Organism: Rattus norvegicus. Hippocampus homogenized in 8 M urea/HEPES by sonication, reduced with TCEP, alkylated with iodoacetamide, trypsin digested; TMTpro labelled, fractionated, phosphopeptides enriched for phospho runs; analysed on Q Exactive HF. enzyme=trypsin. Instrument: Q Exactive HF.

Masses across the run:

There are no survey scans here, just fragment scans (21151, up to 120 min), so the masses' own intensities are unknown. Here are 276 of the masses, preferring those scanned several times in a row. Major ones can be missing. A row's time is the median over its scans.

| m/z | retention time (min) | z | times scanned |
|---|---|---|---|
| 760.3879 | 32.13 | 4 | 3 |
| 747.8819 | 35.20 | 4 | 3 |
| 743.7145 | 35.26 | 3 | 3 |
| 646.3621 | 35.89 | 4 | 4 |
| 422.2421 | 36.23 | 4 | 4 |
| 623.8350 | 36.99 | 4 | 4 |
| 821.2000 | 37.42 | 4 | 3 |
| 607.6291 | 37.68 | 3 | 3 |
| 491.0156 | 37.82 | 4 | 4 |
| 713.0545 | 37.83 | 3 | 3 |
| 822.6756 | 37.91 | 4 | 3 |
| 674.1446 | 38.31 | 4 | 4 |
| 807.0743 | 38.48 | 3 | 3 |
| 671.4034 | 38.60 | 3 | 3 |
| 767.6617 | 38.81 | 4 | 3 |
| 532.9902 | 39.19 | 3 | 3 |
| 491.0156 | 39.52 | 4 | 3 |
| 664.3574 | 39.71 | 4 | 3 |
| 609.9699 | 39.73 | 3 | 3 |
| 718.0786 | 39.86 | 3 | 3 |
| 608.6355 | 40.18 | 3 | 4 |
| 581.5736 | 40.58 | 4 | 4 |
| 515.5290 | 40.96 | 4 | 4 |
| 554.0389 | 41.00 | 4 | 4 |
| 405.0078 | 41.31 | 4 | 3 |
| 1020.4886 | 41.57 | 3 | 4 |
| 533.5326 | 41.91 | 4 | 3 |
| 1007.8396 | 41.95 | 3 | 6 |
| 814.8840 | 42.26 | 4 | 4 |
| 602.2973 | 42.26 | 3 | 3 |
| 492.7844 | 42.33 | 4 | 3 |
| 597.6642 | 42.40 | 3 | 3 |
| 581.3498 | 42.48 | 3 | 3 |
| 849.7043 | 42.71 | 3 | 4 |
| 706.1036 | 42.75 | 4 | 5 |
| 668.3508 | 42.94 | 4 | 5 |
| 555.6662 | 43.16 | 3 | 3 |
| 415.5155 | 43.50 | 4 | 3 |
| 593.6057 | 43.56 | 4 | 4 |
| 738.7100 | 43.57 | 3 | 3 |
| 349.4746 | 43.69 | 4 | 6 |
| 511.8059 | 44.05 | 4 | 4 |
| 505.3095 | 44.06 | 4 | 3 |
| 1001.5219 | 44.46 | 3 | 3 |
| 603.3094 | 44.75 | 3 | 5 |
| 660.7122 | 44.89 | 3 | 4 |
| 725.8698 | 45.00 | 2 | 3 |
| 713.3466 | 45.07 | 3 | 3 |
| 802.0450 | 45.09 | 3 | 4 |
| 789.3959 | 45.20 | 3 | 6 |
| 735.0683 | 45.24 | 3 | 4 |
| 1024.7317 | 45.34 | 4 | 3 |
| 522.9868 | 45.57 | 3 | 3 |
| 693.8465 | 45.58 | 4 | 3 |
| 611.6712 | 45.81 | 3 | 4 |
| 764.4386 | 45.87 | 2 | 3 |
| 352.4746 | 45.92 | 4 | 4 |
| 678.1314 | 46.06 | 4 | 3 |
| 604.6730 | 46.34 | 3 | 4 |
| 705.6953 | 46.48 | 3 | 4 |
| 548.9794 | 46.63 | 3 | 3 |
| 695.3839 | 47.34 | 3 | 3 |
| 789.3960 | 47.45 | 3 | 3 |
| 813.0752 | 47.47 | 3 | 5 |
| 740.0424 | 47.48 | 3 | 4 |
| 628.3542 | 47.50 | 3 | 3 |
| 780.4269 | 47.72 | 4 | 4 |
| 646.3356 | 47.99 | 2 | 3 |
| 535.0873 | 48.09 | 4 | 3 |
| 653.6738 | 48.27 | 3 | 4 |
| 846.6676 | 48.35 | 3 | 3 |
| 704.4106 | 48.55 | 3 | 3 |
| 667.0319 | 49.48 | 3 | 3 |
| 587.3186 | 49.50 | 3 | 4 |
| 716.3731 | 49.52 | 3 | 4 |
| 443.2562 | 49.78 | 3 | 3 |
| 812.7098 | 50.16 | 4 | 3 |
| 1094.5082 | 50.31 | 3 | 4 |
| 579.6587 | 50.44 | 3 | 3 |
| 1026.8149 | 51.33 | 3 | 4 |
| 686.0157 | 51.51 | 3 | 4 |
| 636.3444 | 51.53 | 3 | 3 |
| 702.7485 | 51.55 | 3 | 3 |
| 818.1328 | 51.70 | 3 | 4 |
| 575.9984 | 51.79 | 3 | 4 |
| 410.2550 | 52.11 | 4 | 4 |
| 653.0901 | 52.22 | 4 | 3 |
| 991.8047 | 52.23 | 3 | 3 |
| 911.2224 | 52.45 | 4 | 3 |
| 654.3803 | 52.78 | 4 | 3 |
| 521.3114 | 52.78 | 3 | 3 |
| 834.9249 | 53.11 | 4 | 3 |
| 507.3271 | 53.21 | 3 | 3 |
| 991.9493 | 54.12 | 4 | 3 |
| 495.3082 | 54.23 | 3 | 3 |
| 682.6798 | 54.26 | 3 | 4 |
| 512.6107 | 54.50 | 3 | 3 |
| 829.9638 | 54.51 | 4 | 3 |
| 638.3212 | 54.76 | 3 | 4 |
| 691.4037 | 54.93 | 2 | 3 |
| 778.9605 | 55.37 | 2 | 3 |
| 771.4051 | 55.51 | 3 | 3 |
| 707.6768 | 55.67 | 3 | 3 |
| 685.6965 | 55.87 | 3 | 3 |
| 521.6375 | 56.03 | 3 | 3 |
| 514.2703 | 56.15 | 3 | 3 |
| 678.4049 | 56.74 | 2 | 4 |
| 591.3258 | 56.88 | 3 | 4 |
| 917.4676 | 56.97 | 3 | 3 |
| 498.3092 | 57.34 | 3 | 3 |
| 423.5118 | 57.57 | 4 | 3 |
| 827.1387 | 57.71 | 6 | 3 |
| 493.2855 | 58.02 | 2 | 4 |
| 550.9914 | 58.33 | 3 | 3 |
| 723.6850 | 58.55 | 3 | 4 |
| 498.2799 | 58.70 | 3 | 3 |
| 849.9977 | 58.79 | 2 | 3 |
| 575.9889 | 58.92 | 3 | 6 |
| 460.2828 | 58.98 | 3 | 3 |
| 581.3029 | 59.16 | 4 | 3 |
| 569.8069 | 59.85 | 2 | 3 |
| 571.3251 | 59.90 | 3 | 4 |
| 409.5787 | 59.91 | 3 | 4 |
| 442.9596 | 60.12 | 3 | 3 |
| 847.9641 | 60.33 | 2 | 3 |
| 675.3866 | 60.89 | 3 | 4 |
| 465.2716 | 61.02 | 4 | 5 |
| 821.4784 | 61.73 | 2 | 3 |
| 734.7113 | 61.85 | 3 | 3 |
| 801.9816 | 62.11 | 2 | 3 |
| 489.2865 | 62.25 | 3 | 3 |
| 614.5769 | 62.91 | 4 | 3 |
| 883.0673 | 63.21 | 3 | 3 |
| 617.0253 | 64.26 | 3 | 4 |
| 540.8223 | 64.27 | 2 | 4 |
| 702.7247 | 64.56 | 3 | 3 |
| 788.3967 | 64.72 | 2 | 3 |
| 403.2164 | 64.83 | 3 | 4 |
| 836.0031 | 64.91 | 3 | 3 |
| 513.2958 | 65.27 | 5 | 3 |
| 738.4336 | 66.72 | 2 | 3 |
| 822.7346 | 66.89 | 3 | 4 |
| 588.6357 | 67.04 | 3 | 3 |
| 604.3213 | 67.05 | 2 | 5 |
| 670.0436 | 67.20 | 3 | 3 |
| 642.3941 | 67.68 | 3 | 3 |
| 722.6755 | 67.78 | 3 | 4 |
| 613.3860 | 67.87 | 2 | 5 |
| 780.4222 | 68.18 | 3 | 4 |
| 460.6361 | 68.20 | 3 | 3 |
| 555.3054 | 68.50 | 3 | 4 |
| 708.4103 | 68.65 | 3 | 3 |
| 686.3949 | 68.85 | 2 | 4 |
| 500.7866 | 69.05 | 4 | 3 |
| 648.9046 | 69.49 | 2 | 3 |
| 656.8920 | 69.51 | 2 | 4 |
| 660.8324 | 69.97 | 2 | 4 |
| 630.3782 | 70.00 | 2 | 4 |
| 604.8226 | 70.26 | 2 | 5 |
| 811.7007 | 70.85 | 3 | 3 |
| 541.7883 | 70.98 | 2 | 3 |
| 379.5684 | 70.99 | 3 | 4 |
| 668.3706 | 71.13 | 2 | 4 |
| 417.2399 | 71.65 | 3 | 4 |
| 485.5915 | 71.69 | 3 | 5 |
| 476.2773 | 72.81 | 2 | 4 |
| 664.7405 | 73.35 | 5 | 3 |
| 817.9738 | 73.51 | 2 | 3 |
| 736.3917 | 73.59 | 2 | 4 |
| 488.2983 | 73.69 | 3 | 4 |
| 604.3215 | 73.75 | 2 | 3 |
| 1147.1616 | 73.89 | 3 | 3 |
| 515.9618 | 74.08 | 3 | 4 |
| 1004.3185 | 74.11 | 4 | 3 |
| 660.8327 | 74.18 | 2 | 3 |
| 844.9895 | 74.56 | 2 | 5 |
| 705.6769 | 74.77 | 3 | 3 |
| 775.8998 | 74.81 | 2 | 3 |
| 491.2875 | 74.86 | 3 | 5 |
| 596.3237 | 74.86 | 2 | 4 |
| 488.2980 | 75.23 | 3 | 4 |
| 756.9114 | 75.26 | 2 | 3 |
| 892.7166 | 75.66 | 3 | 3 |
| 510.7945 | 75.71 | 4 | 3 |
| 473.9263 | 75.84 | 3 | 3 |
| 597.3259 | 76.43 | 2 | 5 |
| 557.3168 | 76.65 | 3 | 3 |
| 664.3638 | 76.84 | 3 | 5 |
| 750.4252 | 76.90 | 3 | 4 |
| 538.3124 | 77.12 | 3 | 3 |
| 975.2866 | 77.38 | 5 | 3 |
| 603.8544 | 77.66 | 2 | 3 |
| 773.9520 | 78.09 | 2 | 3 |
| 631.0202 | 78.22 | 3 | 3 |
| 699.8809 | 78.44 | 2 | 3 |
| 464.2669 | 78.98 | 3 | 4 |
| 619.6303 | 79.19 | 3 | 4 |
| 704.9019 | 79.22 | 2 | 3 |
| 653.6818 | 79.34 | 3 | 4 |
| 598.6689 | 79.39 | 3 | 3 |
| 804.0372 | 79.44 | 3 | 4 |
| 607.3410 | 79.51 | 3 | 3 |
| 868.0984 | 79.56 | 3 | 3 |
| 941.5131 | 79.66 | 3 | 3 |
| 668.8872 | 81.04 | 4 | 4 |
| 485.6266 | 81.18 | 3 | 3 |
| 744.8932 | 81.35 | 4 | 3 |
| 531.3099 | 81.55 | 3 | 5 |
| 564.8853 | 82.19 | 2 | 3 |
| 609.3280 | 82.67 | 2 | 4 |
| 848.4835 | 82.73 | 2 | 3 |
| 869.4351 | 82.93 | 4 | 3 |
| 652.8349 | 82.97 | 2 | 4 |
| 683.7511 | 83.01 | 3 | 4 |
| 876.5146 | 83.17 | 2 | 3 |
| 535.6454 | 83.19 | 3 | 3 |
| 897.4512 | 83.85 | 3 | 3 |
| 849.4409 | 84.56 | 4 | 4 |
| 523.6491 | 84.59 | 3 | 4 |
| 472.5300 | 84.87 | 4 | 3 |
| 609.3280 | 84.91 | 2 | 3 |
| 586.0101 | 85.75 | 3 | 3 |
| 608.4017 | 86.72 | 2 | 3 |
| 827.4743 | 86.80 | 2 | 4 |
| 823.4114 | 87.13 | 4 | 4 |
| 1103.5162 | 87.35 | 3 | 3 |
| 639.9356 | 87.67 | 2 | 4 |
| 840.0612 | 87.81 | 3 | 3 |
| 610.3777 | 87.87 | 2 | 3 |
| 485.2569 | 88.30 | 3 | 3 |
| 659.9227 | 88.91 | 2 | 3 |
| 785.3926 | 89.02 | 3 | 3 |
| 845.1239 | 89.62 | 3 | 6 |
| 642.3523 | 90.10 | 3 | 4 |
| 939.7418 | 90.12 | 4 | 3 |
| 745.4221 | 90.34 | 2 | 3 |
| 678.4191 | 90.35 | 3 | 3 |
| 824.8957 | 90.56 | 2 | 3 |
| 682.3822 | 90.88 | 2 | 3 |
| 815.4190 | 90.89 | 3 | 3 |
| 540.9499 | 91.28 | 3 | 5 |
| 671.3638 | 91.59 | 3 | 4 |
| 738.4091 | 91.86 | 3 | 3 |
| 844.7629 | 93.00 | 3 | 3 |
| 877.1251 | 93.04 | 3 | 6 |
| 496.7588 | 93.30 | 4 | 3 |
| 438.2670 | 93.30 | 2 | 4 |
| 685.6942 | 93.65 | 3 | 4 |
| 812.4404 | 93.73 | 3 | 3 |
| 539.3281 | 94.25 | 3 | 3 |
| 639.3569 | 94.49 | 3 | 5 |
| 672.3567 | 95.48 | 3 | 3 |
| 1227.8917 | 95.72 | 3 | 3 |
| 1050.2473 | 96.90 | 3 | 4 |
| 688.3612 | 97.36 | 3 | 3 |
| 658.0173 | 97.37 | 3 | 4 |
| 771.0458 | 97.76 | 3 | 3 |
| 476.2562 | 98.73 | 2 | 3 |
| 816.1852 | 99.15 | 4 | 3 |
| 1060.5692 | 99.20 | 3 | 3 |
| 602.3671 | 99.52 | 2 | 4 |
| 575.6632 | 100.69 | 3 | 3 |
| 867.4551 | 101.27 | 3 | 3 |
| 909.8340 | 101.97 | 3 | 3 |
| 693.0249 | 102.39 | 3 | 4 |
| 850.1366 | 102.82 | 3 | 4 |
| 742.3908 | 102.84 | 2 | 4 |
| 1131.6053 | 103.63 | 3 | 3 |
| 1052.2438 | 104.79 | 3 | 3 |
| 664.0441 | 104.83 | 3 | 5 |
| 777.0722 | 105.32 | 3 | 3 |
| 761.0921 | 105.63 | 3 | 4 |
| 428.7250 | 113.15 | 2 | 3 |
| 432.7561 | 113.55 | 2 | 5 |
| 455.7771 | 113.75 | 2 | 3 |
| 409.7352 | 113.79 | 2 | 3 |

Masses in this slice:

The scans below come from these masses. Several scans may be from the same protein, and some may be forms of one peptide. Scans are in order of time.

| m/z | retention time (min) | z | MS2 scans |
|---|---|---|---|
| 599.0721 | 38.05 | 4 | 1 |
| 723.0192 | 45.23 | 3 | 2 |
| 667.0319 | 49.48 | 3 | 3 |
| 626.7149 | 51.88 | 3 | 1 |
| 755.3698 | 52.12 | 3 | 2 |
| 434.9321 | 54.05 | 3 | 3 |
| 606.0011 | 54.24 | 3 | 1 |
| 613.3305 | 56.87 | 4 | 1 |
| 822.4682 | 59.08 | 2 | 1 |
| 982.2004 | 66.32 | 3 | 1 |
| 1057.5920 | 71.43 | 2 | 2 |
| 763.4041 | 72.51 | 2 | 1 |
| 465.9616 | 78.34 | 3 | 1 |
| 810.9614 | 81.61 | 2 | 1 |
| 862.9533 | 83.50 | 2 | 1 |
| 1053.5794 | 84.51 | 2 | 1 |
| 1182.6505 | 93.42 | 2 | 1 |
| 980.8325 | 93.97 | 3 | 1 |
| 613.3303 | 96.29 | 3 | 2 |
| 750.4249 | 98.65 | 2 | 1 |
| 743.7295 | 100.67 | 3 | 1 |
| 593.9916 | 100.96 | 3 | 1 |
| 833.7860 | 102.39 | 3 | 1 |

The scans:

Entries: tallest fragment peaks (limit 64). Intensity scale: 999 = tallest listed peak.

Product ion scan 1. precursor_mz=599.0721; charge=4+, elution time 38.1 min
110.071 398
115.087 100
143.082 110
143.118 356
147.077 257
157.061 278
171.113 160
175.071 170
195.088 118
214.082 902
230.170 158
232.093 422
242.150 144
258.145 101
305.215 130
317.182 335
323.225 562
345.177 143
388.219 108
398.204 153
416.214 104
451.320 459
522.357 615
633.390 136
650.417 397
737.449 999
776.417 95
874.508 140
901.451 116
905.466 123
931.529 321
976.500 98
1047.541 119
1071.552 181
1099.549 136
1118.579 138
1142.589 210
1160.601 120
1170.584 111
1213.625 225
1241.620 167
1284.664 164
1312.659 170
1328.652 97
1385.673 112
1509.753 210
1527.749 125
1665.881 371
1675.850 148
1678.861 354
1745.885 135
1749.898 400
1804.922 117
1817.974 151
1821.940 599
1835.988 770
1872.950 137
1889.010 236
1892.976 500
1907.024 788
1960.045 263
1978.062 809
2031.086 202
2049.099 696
Assignment: (+304.21)-SSGLAAAGLNSGGDGHSQAK(+304.21) [90%]
Protein: Dendrin (Ddn, P50617)
Fragment matches: 737.449 y4, 522.357 y2, 451.320 y1, 110.071 H immonium, 650.417 y3, 931.529 y6, 1142.589 y9-H2O, 242.150 int(GLA), 874.508 y5, 633.390 y3-NH3, 305.215 intact tag, 1160.601 y9, 258.145 int(SGL)

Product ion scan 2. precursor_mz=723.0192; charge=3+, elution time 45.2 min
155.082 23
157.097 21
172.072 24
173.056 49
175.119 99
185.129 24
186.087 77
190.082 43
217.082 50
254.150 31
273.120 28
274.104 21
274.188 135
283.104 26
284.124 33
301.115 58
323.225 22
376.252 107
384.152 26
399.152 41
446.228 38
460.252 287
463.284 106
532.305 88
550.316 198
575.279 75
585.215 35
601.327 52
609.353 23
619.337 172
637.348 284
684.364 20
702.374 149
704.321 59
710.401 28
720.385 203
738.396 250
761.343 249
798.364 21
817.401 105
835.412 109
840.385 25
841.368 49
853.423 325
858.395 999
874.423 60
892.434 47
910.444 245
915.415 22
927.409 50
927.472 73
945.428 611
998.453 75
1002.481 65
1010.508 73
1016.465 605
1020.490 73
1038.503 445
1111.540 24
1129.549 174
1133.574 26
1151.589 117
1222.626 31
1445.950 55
Assignment: (+304.21)-ASSSTDGQLASPGEN(+0.98)GEVR [99%]
Protein: Protein kinase C epsilon type (Prkce, Q6DUV1)
Fragment matches: 858.395 y8, 945.428 y9, 1016.465 y10, 1038.503 b8, 853.423 b6, 460.252 y4, 637.348 b4, 738.396 b5, 761.343 y7, 910.444 b7, 720.385 b5-H2O, 550.316 b3, 1129.549 y11, 619.337 b4-H2O, 274.188 y2, 1151.589 b9, 835.412 b6-H2O, 376.252 b1, 463.284 b2, 175.119 y1, 532.305 b3-H2O, 186.087 int(GQ), 575.279 y5, 998.453 y10-H2O, 1010.508 a8, 1020.490 b8-H2O, 704.321 y6, 301.115 int(DGQ), 217.082 int(TD), 927.409 y9-H2O, 173.056 int(DG), 841.368 y8-NH3, 892.434 b7-H2O, 399.152 int(PGEN(+0.98)), 585.215 int(PGEN(+0.98)GE), 284.124 int(PGE), 1222.626 b10, 710.401 a5, 1133.574 b9-H2O, 840.385 y8-H2O, 1111.540 y11-H2O, 185.129 int(LA), 609.353 a4, 155.082 int(PG), 274.104 int(TDG)

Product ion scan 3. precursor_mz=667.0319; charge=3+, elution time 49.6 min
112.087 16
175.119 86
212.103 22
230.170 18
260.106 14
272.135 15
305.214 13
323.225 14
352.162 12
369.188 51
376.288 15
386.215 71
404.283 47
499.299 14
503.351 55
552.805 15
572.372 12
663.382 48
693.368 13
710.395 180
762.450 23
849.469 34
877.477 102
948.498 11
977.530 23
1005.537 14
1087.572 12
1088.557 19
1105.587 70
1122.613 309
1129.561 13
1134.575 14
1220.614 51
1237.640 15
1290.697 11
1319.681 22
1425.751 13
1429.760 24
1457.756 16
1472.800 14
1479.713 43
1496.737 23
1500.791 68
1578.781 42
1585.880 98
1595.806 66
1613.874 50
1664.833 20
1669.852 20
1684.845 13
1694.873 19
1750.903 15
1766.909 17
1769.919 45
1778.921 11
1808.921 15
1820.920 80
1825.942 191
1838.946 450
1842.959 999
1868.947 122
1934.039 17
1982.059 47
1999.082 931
Assignment: (+304.21)-VVC(+57.02)VDQQRPNIPNR [99%]
Protein: Activin receptor type-1 (Acvr1, P80201)
Fragment matches: 1999.082 parent, 1122.613 y9, 710.395 y6, 877.477 b5, 1585.880 a11, 175.119 y1, 386.215 y3, 1105.587 y9-NH3, 1500.791 b10, 1595.806 y13, 503.351 b2, 369.188 y3-NH3, 1220.614 y10-NH3, 1613.874 b11, 663.382 b3, 404.283 b1, 1479.713 y12-NH3, 1578.781 y13-NH3, 849.469 y7-NH3, 1496.737 y12, 977.530 y8-NH3, 762.450 b4, 1319.681 y11-NH3, 112.087 R-NH3 immonium, 376.288 a1, 272.135 y2-NH3, 1237.640 y10, 1472.800 a10, 499.299 y4, 1005.537 b6, 693.368 y6-NH3, 305.214 intact tag

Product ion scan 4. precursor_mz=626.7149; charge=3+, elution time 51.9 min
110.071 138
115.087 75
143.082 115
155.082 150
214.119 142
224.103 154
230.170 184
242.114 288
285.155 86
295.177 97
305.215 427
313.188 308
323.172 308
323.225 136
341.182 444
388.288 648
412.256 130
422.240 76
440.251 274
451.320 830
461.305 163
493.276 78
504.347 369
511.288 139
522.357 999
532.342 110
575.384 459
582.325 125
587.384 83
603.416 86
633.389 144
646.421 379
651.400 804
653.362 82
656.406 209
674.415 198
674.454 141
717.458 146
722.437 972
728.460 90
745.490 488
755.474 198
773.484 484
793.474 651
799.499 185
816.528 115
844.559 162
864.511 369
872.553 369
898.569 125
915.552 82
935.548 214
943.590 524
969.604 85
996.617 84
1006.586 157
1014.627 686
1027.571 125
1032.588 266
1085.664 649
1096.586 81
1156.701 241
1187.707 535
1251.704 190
Assignment: K(+304.21)PGSVVAAAAAEAK(+304.21) [98%]
Protein: Methyl-CpG-binding protein 2 (Mecp2, Q00566)
Fragment matches: 522.357 y2, 722.437 y4, 451.320 y1, 651.400 y3, 1014.627 b8, 793.474 y5, 1085.664 b9, 943.590 b7, 745.490 a5, 773.484 b5, 341.182 int(PGSV), 305.215 intact tag, 646.421 a4, 872.553 b6, 504.347 y2-H2O, 864.511 y6, 313.188 int(VAAA), 242.114 int(PGS), 440.251 int(PGSVV), 1156.701 b10, 935.548 y7, 656.406 b4-H2O, 674.415 b4, 755.474 b5-H2O, 844.559 a6, 1006.586 y8, 224.103 int(PGS-H2O), 155.082 int(PG), 633.389 y3-H2O, 214.119 int(AAA), 511.288 int(PGSVVA), 143.082 int(AA), 285.155 int(AAAA), 996.617 b8-H2O, 587.384 b3, 115.087 int(AA-CO)

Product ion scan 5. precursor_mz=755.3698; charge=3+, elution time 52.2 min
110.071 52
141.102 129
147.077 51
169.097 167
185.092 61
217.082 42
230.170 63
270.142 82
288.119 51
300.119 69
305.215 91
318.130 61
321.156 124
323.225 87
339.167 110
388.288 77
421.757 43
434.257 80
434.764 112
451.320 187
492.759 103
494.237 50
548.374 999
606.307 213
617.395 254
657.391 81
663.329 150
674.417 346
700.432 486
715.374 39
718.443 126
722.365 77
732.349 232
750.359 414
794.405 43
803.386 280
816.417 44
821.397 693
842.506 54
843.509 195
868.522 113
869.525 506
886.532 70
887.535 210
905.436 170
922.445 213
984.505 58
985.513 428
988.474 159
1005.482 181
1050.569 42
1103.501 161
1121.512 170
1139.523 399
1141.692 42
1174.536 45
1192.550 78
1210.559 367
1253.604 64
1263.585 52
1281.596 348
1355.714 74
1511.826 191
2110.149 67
Assignment: not identified

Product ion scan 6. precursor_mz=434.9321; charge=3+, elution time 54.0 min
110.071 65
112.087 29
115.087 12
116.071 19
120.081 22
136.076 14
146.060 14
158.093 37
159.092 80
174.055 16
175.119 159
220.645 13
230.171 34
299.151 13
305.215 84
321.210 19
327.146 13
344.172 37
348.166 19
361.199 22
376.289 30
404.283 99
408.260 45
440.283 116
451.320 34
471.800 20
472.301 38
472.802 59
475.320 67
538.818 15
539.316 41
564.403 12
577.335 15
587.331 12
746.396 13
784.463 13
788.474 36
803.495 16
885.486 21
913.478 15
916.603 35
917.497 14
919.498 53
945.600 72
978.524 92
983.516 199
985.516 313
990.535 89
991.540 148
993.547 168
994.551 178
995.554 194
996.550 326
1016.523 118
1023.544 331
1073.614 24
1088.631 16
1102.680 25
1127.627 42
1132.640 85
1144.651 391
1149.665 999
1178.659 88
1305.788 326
Assignment: unassigned

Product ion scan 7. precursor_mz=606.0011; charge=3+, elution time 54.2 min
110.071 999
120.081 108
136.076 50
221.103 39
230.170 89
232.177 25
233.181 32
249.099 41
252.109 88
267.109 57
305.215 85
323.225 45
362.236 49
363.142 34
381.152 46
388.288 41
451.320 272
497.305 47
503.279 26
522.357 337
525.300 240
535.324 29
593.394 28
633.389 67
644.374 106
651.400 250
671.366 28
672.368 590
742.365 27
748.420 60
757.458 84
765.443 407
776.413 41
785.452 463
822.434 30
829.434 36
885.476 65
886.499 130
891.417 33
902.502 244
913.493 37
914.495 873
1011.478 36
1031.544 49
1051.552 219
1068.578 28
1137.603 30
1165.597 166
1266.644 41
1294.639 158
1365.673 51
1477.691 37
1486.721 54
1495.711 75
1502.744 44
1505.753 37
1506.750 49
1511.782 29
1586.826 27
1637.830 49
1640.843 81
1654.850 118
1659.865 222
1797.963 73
Assignment: (+304.21)-GYFLEHNEAK(+304.21) [99%]
Protein: Transmembrane anterior posterior transformation 1 (Tapt1, A0A8I6A632)
Fragment matches: 110.071 H immonium, 914.495 b5, 672.368 b3, 785.452 b4, 765.443 y4, 522.357 y2, 451.320 y1, 651.400 y3, 902.502 y5, 525.300 b2, 1051.552 b6, 1165.597 b7, 1294.639 b8, 886.499 a5, 120.081 F immonium, 644.374 a3, 252.109 int(HN), 305.215 intact tag, 757.458 a4, 633.389 y3-H2O, 885.476 y5-NH3, 748.420 y4-NH3, 267.109 int(EH), 1365.673 b9, 136.076 Y immonium, 362.236 b1, 1031.544 y6, 497.305 a2, 381.152 int(EHN), 249.099 int(EH-H2O), 1266.644 a8, 363.142 int(EHN-H2O), 1137.603 a7

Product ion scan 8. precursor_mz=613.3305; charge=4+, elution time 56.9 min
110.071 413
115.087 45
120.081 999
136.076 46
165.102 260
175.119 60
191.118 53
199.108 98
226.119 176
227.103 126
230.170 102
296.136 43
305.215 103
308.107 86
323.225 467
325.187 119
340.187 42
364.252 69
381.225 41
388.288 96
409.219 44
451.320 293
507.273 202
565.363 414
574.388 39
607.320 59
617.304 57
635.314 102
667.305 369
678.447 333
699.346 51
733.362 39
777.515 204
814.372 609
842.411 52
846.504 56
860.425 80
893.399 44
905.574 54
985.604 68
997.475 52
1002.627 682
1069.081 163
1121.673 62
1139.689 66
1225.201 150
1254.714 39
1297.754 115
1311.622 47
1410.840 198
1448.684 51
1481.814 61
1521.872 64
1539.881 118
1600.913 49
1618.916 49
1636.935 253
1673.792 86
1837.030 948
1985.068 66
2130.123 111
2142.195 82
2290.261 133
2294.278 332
Assignment: (+304.21)-FC(+57.02)SDPELASHPQVLNK(+304.21) [99%]
Protein: Neurochondrin (Ncdn, O35095)
Fragment matches: 120.081 F immonium, 1002.627 y6, 814.372 b4, 565.363 y2, 110.071 H immonium, 678.447 y3, 451.320 y1, 1636.935 y12, 777.515 y4, 1410.840 y10, 226.119 int(PQ), 227.103 int(PE), 325.187 int(PQV), 1539.881 y11, 1297.754 y9, 305.215 intact tag, 635.314 int(PELASH), 199.108 int(PE-CO), 1673.792 b12, 985.604 y6-NH3, 1139.689 y7, 1521.872 y11-H2O, 905.574 y5, 1448.684 b10, 699.346 b3, 1618.916 y12-H2O, 1311.622 b9, 409.219 int(LASH), 296.136 int(ASH), 340.187 int(PEL)

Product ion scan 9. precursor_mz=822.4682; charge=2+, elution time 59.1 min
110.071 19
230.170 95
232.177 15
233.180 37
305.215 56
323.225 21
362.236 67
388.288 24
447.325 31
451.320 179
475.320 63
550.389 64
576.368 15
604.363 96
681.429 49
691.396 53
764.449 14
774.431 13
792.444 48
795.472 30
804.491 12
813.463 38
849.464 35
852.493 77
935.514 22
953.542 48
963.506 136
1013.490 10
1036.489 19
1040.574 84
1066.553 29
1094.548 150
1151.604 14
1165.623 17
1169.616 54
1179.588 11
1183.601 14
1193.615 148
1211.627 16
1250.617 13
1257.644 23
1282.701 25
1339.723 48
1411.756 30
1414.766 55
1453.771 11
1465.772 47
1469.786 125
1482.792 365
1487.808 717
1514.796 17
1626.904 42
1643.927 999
Assignment: (+304.21)-GIESTGNMVK(+304.21) [99%]
Protein: Filamin B (Flnb, A0A0G2JXT8)
Fragment matches: 1643.927 parent, 451.320 y1, 1094.548 b8, 1193.615 b9, 963.506 b7, 604.363 b3, 1040.574 y7, 852.493 y5, 362.236 b1, 550.389 y2, 475.320 b2, 305.215 intact tag, 1169.616 y8, 691.396 b4, 681.429 y3, 953.542 y6, 792.444 b5, 813.463 parent-H2O(2+), 849.464 b6, 447.325 a2, 795.472 y4, 1066.553 a8, 1282.701 y9, 935.514 a7, 1165.623 a9, 576.368 a3, 1151.604 y8-H2O, 764.449 a5, 774.431 b5-H2O

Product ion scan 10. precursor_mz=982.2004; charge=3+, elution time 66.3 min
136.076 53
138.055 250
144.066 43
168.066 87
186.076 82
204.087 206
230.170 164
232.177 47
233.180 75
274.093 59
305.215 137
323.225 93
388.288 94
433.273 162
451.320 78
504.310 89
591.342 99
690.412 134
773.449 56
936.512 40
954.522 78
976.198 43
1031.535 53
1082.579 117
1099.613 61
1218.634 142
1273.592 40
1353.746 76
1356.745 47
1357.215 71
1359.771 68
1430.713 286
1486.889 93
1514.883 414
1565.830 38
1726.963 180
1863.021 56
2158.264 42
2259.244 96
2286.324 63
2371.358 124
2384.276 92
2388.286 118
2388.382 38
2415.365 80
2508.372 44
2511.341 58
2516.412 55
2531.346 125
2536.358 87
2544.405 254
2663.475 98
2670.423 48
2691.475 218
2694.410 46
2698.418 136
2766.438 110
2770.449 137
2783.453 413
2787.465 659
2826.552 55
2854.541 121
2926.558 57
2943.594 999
Assignment: (+304.21)-QASVTYQK(+304.21)PDK(+304.21)QEEFYA [99%]
Protein: Syndecan-3 (Sdc3, P33671)
Fragment matches: 1514.883 b8, 1430.713 y9, 1726.963 b10, 433.273 b1, 1218.634 y7, 305.215 intact tag, 690.412 b4, 1082.579 b7, 591.342 b3, 1486.889 a8, 504.310 b2, 954.522 b6, 1863.021 y10, 773.449 b5-H2O, 1031.535 int(PDK(+304.21)QEE), 136.076 Y immonium, 976.198 parent-H2O(3+), 936.512 b6-H2O

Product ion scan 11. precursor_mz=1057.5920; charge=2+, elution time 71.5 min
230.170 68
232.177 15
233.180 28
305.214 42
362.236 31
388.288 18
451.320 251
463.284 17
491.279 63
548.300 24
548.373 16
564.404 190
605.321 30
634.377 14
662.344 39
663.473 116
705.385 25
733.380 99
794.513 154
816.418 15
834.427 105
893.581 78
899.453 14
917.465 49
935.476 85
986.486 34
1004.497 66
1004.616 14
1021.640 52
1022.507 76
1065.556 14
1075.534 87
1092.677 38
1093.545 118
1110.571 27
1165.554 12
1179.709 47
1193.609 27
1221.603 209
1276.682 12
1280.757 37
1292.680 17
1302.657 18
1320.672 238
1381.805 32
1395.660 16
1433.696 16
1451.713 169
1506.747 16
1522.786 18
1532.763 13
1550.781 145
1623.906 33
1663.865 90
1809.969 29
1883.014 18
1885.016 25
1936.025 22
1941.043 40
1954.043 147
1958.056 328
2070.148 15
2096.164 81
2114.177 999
Assignment: (+304.21)-GEGGGATTSAQVMVIK(+304.21) [99%]
Protein: Methyl-CpG-binding protein 2 (Mecp2, Q00566)
Fragment matches: 2114.177 parent, 451.320 y1, 1320.672 b12, 1221.603 b11, 564.404 y2, 1451.713 b13, 794.513 y4, 1550.781 b14, 1093.545 b10, 663.473 y3, 834.427 b7, 733.380 b6, 1663.865 b15, 1075.534 b10-H2O, 935.476 b8, 893.581 y5, 1022.507 b9, 1004.497 b9-H2O, 491.279 b2, 1021.640 y6, 917.465 b8-H2O, 1179.709 y8, 305.214 intact tag, 662.344 b5, 1092.677 y7, 1280.757 y9, 1623.906 y14, 1381.805 y10, 362.236 b1, 605.321 b4, 1193.609 a11, 705.385 a6, 548.300 b3, 1302.657 b12-H2O, 1522.786 a14, 1292.680 a12, 463.284 a2, 1433.696 b13-H2O, 816.418 b7-H2O, 1065.556 a10, 1004.616 y6-NH3, 1532.763 b14-H2O

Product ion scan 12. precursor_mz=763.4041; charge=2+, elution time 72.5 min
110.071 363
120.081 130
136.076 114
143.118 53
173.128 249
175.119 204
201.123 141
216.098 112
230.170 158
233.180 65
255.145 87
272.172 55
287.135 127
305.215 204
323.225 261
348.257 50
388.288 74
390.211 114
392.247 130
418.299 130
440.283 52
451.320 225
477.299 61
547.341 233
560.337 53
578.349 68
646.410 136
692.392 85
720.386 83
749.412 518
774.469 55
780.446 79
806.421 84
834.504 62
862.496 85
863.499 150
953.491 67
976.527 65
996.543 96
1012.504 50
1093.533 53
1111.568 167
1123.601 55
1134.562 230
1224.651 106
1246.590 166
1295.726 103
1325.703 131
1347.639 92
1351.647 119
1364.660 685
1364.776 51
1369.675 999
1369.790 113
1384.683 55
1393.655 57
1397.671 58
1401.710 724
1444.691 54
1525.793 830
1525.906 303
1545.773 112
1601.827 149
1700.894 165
Assignment: (+304.21)-SPSTEFIGMPR [90%]
Protein: Glutamate carboxypeptidase 2 (Folh1, P70627)
Fragment matches: 1525.793 parent, 1134.562 y10, 175.119 y1, 305.215 intact tag, 120.081 F immonium, 392.247 b1, 255.145 y2-NH3, 806.421 b5, 720.386 y6, 953.491 b6, 1123.601 b8, 272.172 y2
Likely co-fragmented peptide: (+304.21)-TATNGLVTLDNTNLQIHR, 3+, precursor 762.42. Ions: 477.299 b2, 578.349 b3, 692.392 b4, 749.412 b5, 780.446 y6, 862.496 b6

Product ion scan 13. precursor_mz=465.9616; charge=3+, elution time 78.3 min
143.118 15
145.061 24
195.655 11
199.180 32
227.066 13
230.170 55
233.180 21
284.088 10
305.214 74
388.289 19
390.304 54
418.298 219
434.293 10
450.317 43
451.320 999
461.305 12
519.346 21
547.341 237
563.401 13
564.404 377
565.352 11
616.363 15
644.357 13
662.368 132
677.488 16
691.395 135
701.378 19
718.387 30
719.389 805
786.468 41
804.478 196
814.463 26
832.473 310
Assignment: (+304.21)-LEDGLLK(+304.21) [70%]
Fragment matches: 451.320 y1, 719.389 b4, 564.404 y2, 832.473 b5, 547.341 b2, 418.298 b1, 804.478 a5, 691.395 a4, 662.368 b3, 305.214 intact tag, 390.304 a1, 814.463 b5-H2O, 519.346 a2, 701.378 b4-H2O, 677.488 y3, 644.357 b3-H2O, 434.293 y1-NH3

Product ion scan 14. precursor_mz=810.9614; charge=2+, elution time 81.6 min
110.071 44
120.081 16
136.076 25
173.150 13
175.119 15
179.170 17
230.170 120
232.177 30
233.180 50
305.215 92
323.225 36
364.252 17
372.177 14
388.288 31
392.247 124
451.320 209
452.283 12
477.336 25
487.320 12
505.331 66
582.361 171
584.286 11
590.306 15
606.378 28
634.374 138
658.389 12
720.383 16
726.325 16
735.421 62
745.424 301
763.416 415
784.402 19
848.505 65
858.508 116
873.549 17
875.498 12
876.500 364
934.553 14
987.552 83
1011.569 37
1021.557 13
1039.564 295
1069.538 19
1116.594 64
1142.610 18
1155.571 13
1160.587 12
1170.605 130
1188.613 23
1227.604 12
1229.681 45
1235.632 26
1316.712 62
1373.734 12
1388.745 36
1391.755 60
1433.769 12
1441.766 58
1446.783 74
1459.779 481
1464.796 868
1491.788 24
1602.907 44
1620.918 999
Assignment: (+304.21)-SLEEIYMK(+304.21) [99%]
Protein: Protein IMPACT (Impact, Q5GFD9)
Fragment matches: 1620.918 parent, 763.416 b4, 876.500 b5, 745.424 y3, 1039.564 b6, 451.320 y1, 582.361 y2, 634.374 b3, 1170.605 b7, 392.247 b1, 858.508 y4, 305.215 intact tag, 987.552 y5, 505.331 b2, 848.505 a5, 1116.594 y6, 735.421 a4, 1229.681 y7, 1011.569 a6, 606.378 a3, 477.336 a2, 136.076 Y immonium, 1142.610 a7, 364.252 a1, 372.177 int(LEE), 1021.557 b6-H2O, 487.320 b2-H2O

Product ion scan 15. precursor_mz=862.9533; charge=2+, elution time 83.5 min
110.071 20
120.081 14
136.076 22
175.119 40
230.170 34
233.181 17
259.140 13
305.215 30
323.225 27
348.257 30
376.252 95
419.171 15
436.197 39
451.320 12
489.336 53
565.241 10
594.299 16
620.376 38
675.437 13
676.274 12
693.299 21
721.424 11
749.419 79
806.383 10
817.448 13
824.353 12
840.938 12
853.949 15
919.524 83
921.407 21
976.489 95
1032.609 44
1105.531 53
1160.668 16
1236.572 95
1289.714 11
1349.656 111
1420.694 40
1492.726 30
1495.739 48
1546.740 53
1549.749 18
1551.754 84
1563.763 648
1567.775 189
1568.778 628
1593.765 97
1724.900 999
Assignment: (+304.21)-ALMELGIQEC(+57.02)TR [99%]
Protein: Neurochondrin (Ncdn, O35095)
Fragment matches: 1724.900 parent, 1349.656 y11, 976.489 y8, 376.252 b1, 1236.572 y10, 919.524 b6, 749.419 b4, 489.336 b2, 1105.531 y9, 1032.609 b7, 175.119 y1, 436.197 y3, 620.376 b3, 305.215 intact tag, 348.257 a1, 693.299 y5, 1160.668 b8, 853.949 parent-H2O(2+), 419.171 y3-NH3, 259.140 y2-NH3, 676.274 y5-NH3, 1289.714 b9, 721.424 a4, 565.241 y4, 806.383 y6

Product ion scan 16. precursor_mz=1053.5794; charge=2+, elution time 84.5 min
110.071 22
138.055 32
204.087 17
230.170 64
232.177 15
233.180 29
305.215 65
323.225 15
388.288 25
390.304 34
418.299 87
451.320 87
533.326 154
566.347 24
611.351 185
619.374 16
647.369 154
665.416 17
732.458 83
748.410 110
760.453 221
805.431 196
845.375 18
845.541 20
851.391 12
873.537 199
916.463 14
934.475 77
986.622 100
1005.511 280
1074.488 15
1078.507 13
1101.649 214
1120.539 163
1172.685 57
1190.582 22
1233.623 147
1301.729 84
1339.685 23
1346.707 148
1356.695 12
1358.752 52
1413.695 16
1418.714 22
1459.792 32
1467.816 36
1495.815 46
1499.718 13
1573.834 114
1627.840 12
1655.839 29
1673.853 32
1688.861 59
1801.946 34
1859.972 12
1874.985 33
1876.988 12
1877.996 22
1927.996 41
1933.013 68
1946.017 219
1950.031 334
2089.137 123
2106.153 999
Assignment: (+304.21)-LDNILLDAEGHC(+57.02)K(+304.21) [99%]
Protein: Protein kinase C epsilon type (Prkce, Q6DUV1)
Fragment matches: 2106.153 parent, 1005.511 y6, 760.453 b4, 1101.649 b7, 873.537 b5, 805.431 y4, 611.351 y2, 1120.539 y7, 533.326 b2, 647.369 b3, 1346.707 y9, 1233.623 y8, 1573.834 y11, 748.410 y3, 986.622 b6, 451.320 y1, 418.299 b1, 1301.729 b9, 732.458 a4, 934.475 y5, 305.215 intact tag, 1688.861 y12, 1172.685 b8, 1358.752 b10, 1495.815 b11, 1467.816 a11, 390.304 a1, 1459.792 y10, 1655.839 b12, 110.071 H immonium, 845.541 a5, 619.374 a3, 916.463 y5-H2O, 1627.840 a12

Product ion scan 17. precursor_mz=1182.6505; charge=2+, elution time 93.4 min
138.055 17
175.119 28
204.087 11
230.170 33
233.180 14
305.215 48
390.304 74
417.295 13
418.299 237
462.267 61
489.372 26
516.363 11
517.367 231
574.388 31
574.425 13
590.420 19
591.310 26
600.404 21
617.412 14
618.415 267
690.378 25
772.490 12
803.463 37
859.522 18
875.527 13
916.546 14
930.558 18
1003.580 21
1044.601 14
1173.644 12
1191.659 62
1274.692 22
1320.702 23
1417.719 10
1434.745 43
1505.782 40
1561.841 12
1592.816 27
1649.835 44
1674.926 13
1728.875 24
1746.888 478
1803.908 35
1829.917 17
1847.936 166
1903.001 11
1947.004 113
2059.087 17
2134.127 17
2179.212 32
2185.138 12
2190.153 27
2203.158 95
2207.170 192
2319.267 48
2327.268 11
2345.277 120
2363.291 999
Assignment: (+304.21)-LVTPGSANETSSILVESVTR [99%]
Protein: Filamin B (Flnb, A0A0G2JXT8)
Fragment matches: 1746.888 y17, 618.415 b3, 418.299 b1, 517.367 b2, 1847.936 y18, 1947.004 y19, 390.304 a1, 1191.659 y11, 462.267 y4, 305.215 intact tag, 1649.835 y16, 1434.745 y13, 1505.782 y14, 803.463 y7, 175.119 y1, 1592.816 y15, 489.372 a2, 591.310 y5, 690.378 y6, 1728.875 y17-H2O, 1320.702 y12, 1274.692 b10, 1003.580 y9, 600.404 b3-H2O, 590.420 a3, 859.522 b6, 930.558 b7, 1829.917 y18-H2O, 916.546 y8, 1044.601 b8, 1674.926 b14, 772.490 b5, 1173.644 b9, 1561.841 b13, 1417.719 y13-NH3

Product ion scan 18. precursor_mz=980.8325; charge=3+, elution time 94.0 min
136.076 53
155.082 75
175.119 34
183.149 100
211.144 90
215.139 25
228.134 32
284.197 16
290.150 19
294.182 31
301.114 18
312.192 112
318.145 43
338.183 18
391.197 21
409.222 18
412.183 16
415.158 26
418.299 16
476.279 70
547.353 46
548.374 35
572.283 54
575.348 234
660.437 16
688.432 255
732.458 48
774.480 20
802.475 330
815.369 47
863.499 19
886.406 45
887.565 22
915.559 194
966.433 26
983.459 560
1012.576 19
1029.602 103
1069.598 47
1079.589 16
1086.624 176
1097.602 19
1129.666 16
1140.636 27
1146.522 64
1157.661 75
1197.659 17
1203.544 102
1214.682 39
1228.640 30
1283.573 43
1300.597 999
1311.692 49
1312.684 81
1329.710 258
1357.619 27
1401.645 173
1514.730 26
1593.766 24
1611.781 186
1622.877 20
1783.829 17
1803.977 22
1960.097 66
Assignment: (+304.21)-GNVLNLNGAGDPLTPGYPANEYAYR [99%]
Protein: Glutamate carboxypeptidase 2 (Folh1, P70627)
Fragment matches: 1300.597 y11, 983.459 y8, 802.475 b5, 1329.710 b11, 688.432 b4, 575.348 b3, 915.559 b6, 1611.781 y14, 1086.624 b8, 1401.645 y12, 312.192 int(PLT), 1029.602 b7, 1203.544 y10, 183.149 int(PL-CO), 211.144 int(PL), 1312.684 b11-NH3, 1157.661 b9, 155.082 int(PG), 476.279 b2, 1146.522 y9, 572.283 y4, 136.076 Y immonium, 1311.692 b11-H2O, 1069.598 b8-NH3, 815.369 y6, 547.353 a3, 886.406 y7, 318.145 int(PGY), 1283.573 y11-NH3, 1214.682 b10, 175.119 y1, 228.134 int(LN), 294.182 int(PLT-H2O), 1140.636 b9-NH3, 1514.730 y13, 966.433 y8-NH3, 215.139 int(LT), 1593.766 y14-H2O, 887.565 a6, 774.480 a5, 1622.877 b14-H2O, 1012.576 b7-NH3, 301.114 int(GAGD), 338.183 y2, 409.222 y3, 1197.659 b10-NH3, 1783.829 y16, 1129.666 a9, 660.437 a4, 412.183 int(PANE)

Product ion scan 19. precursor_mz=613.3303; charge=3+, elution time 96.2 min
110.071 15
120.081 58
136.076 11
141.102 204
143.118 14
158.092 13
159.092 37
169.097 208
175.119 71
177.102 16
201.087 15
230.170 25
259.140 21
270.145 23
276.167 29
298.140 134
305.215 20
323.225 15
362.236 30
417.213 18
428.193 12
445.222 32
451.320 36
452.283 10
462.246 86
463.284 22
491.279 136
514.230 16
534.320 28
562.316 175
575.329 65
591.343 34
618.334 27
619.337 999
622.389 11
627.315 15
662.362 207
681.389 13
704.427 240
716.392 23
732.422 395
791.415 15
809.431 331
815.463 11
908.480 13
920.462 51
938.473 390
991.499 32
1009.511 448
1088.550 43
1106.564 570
Assignment: (+304.21)-GEAGIPAEFSIWTR [99%]
Protein: Filamin B (Flnb, A0A0G2JXT8)
Fragment matches: 619.337 b4, 1106.564 y9, 1009.511 y8, 732.422 b5, 938.473 y7, 809.431 y6, 704.427 a5, 169.097 int(PA), 662.362 y5, 141.102 int(PA-CO), 562.316 b3, 491.279 b2, 298.140 int(PAE), 462.246 y3, 175.119 y1, 575.329 y4, 120.081 F immonium, 920.462 y7-H2O, 1088.550 y9-H2O, 159.092 W immonium, 591.343 a4, 445.222 y3-NH3, 991.499 y8-H2O, 362.236 b1, 276.167 y2, 534.320 a3, 463.284 a2, 259.140 y2-NH3, 305.215 intact tag, 201.087 int(EA), 791.415 y6-H2O, 158.092 y1-NH3

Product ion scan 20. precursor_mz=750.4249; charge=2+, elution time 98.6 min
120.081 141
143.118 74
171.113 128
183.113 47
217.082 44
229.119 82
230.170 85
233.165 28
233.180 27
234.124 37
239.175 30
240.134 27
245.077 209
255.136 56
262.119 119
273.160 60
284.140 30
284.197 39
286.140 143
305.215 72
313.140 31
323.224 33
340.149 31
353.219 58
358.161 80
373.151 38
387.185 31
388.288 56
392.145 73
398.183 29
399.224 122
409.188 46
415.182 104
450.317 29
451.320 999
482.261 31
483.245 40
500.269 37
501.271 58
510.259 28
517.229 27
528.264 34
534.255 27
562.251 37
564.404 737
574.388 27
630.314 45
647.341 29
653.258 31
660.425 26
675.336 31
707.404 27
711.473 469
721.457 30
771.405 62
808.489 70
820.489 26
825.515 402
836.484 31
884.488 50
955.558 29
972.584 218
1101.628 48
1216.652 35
Assignment: LGLDEFNFIK(+304.21) [99%]
Protein: Protein kinase C epsilon type (Prkce, Q6DUV1)
Fragment matches: 451.320 y1, 564.404 y2, 711.473 y3, 825.515 y4, 972.584 y5, 245.077 int(DE), 286.140 int(GLD), 120.081 F immonium, 171.113 b2, 399.224 b4, 262.119 int(FN), 415.182 int(GLDE), 229.119 int(LD), 358.161 int(LDE), 143.118 a2, 392.145 int(DEF), 305.215 intact tag, 808.489 y4-NH3, 1101.628 y6, 409.188 int(FNF), 217.082 int(DE-CO), 284.197 b3, 234.124 int(FN-CO), 500.269 a5, 1216.652 y7, 528.264 b5, 340.149 int(LDE-H2O), 675.336 b6, 955.558 y5-NH3, 647.341 a6, 510.259 b5-H2O

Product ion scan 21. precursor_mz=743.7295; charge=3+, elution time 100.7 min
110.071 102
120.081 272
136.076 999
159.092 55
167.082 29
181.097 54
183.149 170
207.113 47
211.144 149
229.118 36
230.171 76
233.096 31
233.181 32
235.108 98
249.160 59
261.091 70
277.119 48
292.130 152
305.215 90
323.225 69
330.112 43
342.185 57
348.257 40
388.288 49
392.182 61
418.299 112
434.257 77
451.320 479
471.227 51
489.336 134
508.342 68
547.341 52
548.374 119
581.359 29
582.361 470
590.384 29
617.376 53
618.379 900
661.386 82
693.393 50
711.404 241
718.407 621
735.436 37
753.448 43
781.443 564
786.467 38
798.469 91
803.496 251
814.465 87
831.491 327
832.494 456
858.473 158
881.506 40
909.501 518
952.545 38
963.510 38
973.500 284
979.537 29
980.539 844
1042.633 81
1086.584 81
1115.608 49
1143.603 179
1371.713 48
Assignment: (+304.21)-LAEYQAYIDFEMK(+304.21) [99%]
Protein: Spliceosome associated factor 3, U4/U6 recycling protein (Sart3, D3ZAS8)
Fragment matches: 136.076 Y immonium, 618.379 b3, 980.539 b6, 781.443 b4, 909.501 b5, 451.320 y1, 582.361 y2, 973.500 y5, 120.081 F immonium, 711.404 y3, 1143.603 b7, 858.473 y4, 292.130 int(YQ), 489.336 b2, 418.299 b1, 235.108 int(AY), 305.215 intact tag, 1086.584 y6, 261.091 int(EM), 392.182 int(YID), 693.393 y3-H2O, 1115.608 a7, 1371.713 b9, 277.119 int(FE), 207.113 int(AY-CO), 753.448 a4, 881.506 a5, 952.545 a6, 963.510 b6-NH3, 229.118 int(ID), 233.096 int(EM-CO), 590.384 a3

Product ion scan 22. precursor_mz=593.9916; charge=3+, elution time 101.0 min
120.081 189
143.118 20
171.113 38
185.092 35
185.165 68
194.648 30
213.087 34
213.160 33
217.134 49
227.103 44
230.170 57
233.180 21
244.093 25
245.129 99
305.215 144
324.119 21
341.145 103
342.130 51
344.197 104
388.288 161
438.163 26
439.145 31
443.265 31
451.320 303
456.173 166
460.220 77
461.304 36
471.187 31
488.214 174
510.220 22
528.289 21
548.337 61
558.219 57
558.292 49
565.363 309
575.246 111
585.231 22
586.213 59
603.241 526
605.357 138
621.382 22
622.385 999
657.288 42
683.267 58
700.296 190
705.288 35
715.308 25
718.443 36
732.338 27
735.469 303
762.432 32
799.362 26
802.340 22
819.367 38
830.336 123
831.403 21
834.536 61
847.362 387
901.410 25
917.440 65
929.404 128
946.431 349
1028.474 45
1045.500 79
Assignment: DPENFPFVVLGNK(+304.21) [99%]
Protein: Ras-related protein Rab-7a (Rab7a, P09527)
Fragment matches: 622.385 y3, 603.241 b5, 847.362 b7, 946.431 b8, 565.363 y2, 451.320 y1, 735.469 y4, 700.296 b6, 120.081 F immonium, 488.214 int(PENF), 456.173 b4, 305.215 intact tag, 605.357 y3-NH3, 929.404 b8-NH3, 830.336 b7-NH3, 575.246 a5, 344.197 int(PFV), 341.145 int(PEN), 245.129 int(FP), 1045.500 b9, 185.165 int(VL-CO), 834.536 y5, 548.337 y2-NH3, 586.213 b5-NH3, 683.267 b6-NH3, 342.130 b3, 217.134 int(FP-CO), 1028.474 b9-NH3, 227.103 int(PE), 819.367 a7, 171.113 int(LG), 718.443 y4-NH3, 185.092 a2, 213.087 b2, 213.160 int(VL), 443.265 int(PFVV), 439.145 b4-NH3, 732.338 int(PENFPF), 438.163 b4-H2O, 244.093 int(EN), 585.231 b5-H2O, 324.119 b3-H2O, 143.118 int(LG-CO)

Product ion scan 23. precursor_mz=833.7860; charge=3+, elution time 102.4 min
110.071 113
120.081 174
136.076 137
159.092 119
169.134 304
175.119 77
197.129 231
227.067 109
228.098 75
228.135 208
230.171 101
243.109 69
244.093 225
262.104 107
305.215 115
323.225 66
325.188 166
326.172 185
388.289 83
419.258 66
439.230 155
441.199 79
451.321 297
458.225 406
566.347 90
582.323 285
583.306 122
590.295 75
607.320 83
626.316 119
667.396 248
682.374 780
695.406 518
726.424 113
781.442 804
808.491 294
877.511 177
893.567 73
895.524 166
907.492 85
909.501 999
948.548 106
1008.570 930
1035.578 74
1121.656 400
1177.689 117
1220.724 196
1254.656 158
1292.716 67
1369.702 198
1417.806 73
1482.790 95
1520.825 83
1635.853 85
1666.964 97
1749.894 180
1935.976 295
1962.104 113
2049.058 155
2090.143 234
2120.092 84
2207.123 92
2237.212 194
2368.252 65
Assignment: (+304.21)-DYVVQVIVSQPVQNPAPVEN [99%]
Protein: Ubiquitin domain containing 2 (Ubtd2, F1LVF9)
Fragment matches: 909.501 b5, 1008.570 b6, 781.442 b4, 682.374 b3, 458.225 y4, 1121.656 b7, 169.134 int(PV-CO), 197.129 int(PV), 244.093 y2-H2O, 228.135 int(VQ), 1220.724 b8, 326.172 int(PVE), 325.188 int(QPV), 439.230 int(PVQN), 136.076 Y immonium, 583.306 b2, 626.316 y6, 305.215 intact tag, 262.104 y2, 607.320 int(PVQNPA), 441.199 y4-NH3, 1417.806 b10-H2O, 243.109 int(QN)

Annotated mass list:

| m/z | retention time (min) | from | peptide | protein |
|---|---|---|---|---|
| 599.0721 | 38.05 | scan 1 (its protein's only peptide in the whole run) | (+304.21)-SSGLAAAGLNSGGDGHSQAK(+304.21) | Ddn (rests on one peptide) |
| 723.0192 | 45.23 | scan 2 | (+304.21)-ASSSTDGQLASPGEN(+0.98)GEVR | Prkce |
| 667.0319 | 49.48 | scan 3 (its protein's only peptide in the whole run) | (+304.21)-VVC(+57.02)VDQQRPNIPNR | Acvr1 (rests on one peptide) |
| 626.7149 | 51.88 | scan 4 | K(+304.21)PGSVVAAAAAEAK(+304.21) | Mecp2 |
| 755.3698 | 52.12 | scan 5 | unknown | - |
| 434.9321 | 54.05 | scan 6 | unknown | - |
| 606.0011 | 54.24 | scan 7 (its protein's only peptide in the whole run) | (+304.21)-GYFLEHNEAK(+304.21) | Tapt1 (rests on one peptide) |
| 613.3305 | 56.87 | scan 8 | (+304.21)-FC(+57.02)SDPELASHPQVLNK(+304.21) | Ncdn |
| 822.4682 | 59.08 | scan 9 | (+304.21)-GIESTGNMVK(+304.21) | Flnb |
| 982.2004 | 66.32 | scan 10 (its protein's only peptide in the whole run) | (+304.21)-QASVTYQK(+304.21)PDK(+304.21)QEEFYA | Sdc3 (rests on one peptide) |
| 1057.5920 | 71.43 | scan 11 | (+304.21)-GEGGGATTSAQVMVIK(+304.21) | Mecp2 |
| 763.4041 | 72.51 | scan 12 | (+304.21)-SPSTEFIGMPR | Folh1 |
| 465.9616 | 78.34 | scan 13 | (+304.21)-LEDGLLK(+304.21) (uncertain) | - |
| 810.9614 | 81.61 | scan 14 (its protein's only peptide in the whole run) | (+304.21)-SLEEIYMK(+304.21) | Impact (rests on one peptide) |
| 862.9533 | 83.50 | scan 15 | (+304.21)-ALMELGIQEC(+57.02)TR | Ncdn |
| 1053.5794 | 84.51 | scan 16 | (+304.21)-LDNILLDAEGHC(+57.02)K(+304.21) | Prkce |
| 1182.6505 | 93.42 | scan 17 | (+304.21)-LVTPGSANETSSILVESVTR | Flnb |
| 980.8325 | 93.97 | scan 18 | (+304.21)-GNVLNLNGAGDPLTPGYPANEYAYR | Folh1 |
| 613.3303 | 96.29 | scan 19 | (+304.21)-GEAGIPAEFSIWTR | Flnb |
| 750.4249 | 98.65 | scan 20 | LGLDEFNFIK(+304.21) | Prkce |
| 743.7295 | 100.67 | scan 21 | (+304.21)-LAEYQAYIDFEMK(+304.21) | Sart3 |
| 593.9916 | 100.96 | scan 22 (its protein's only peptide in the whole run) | DPENFPFVVLGNK(+304.21) | Rab7a (rests on one peptide) |
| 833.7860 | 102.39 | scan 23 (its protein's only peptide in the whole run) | (+304.21)-DYVVQVIVSQPVQNPAPVEN | Ubtd2 (rests on one peptide) |

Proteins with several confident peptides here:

- Scans 2, 16 and 20: 3 peptides of Protein kinase C epsilon type (Prkce, Q6DUV1). These scans cover residues 378-396, 403-412 and 535-547 of its 737 residues.
- Scans 4 and 11: 2 peptides of Methyl-CpG-binding protein 2 (Mecp2, Q00566). These scans cover residues 234-249 and 271-284 of its 492 residues.
- Scans 8 and 15: 2 peptides of Neurochondrin (Ncdn, O35095). These scans cover residues 114-129 and 339-350 of its 729 residues.
- Scans 9, 17 and 19: 3 peptides of Filamin B (Flnb, A0A0G2JXT8). These scans cover residues 263-272, 2206-2219 and 2476-2495 of its 2602 residues.
- Scans 12 and 18: 2 peptides of Glutamate carboxypeptidase 2 (Folh1, P70627). These scans cover residues 258-282 and 503-513 of its 752 residues.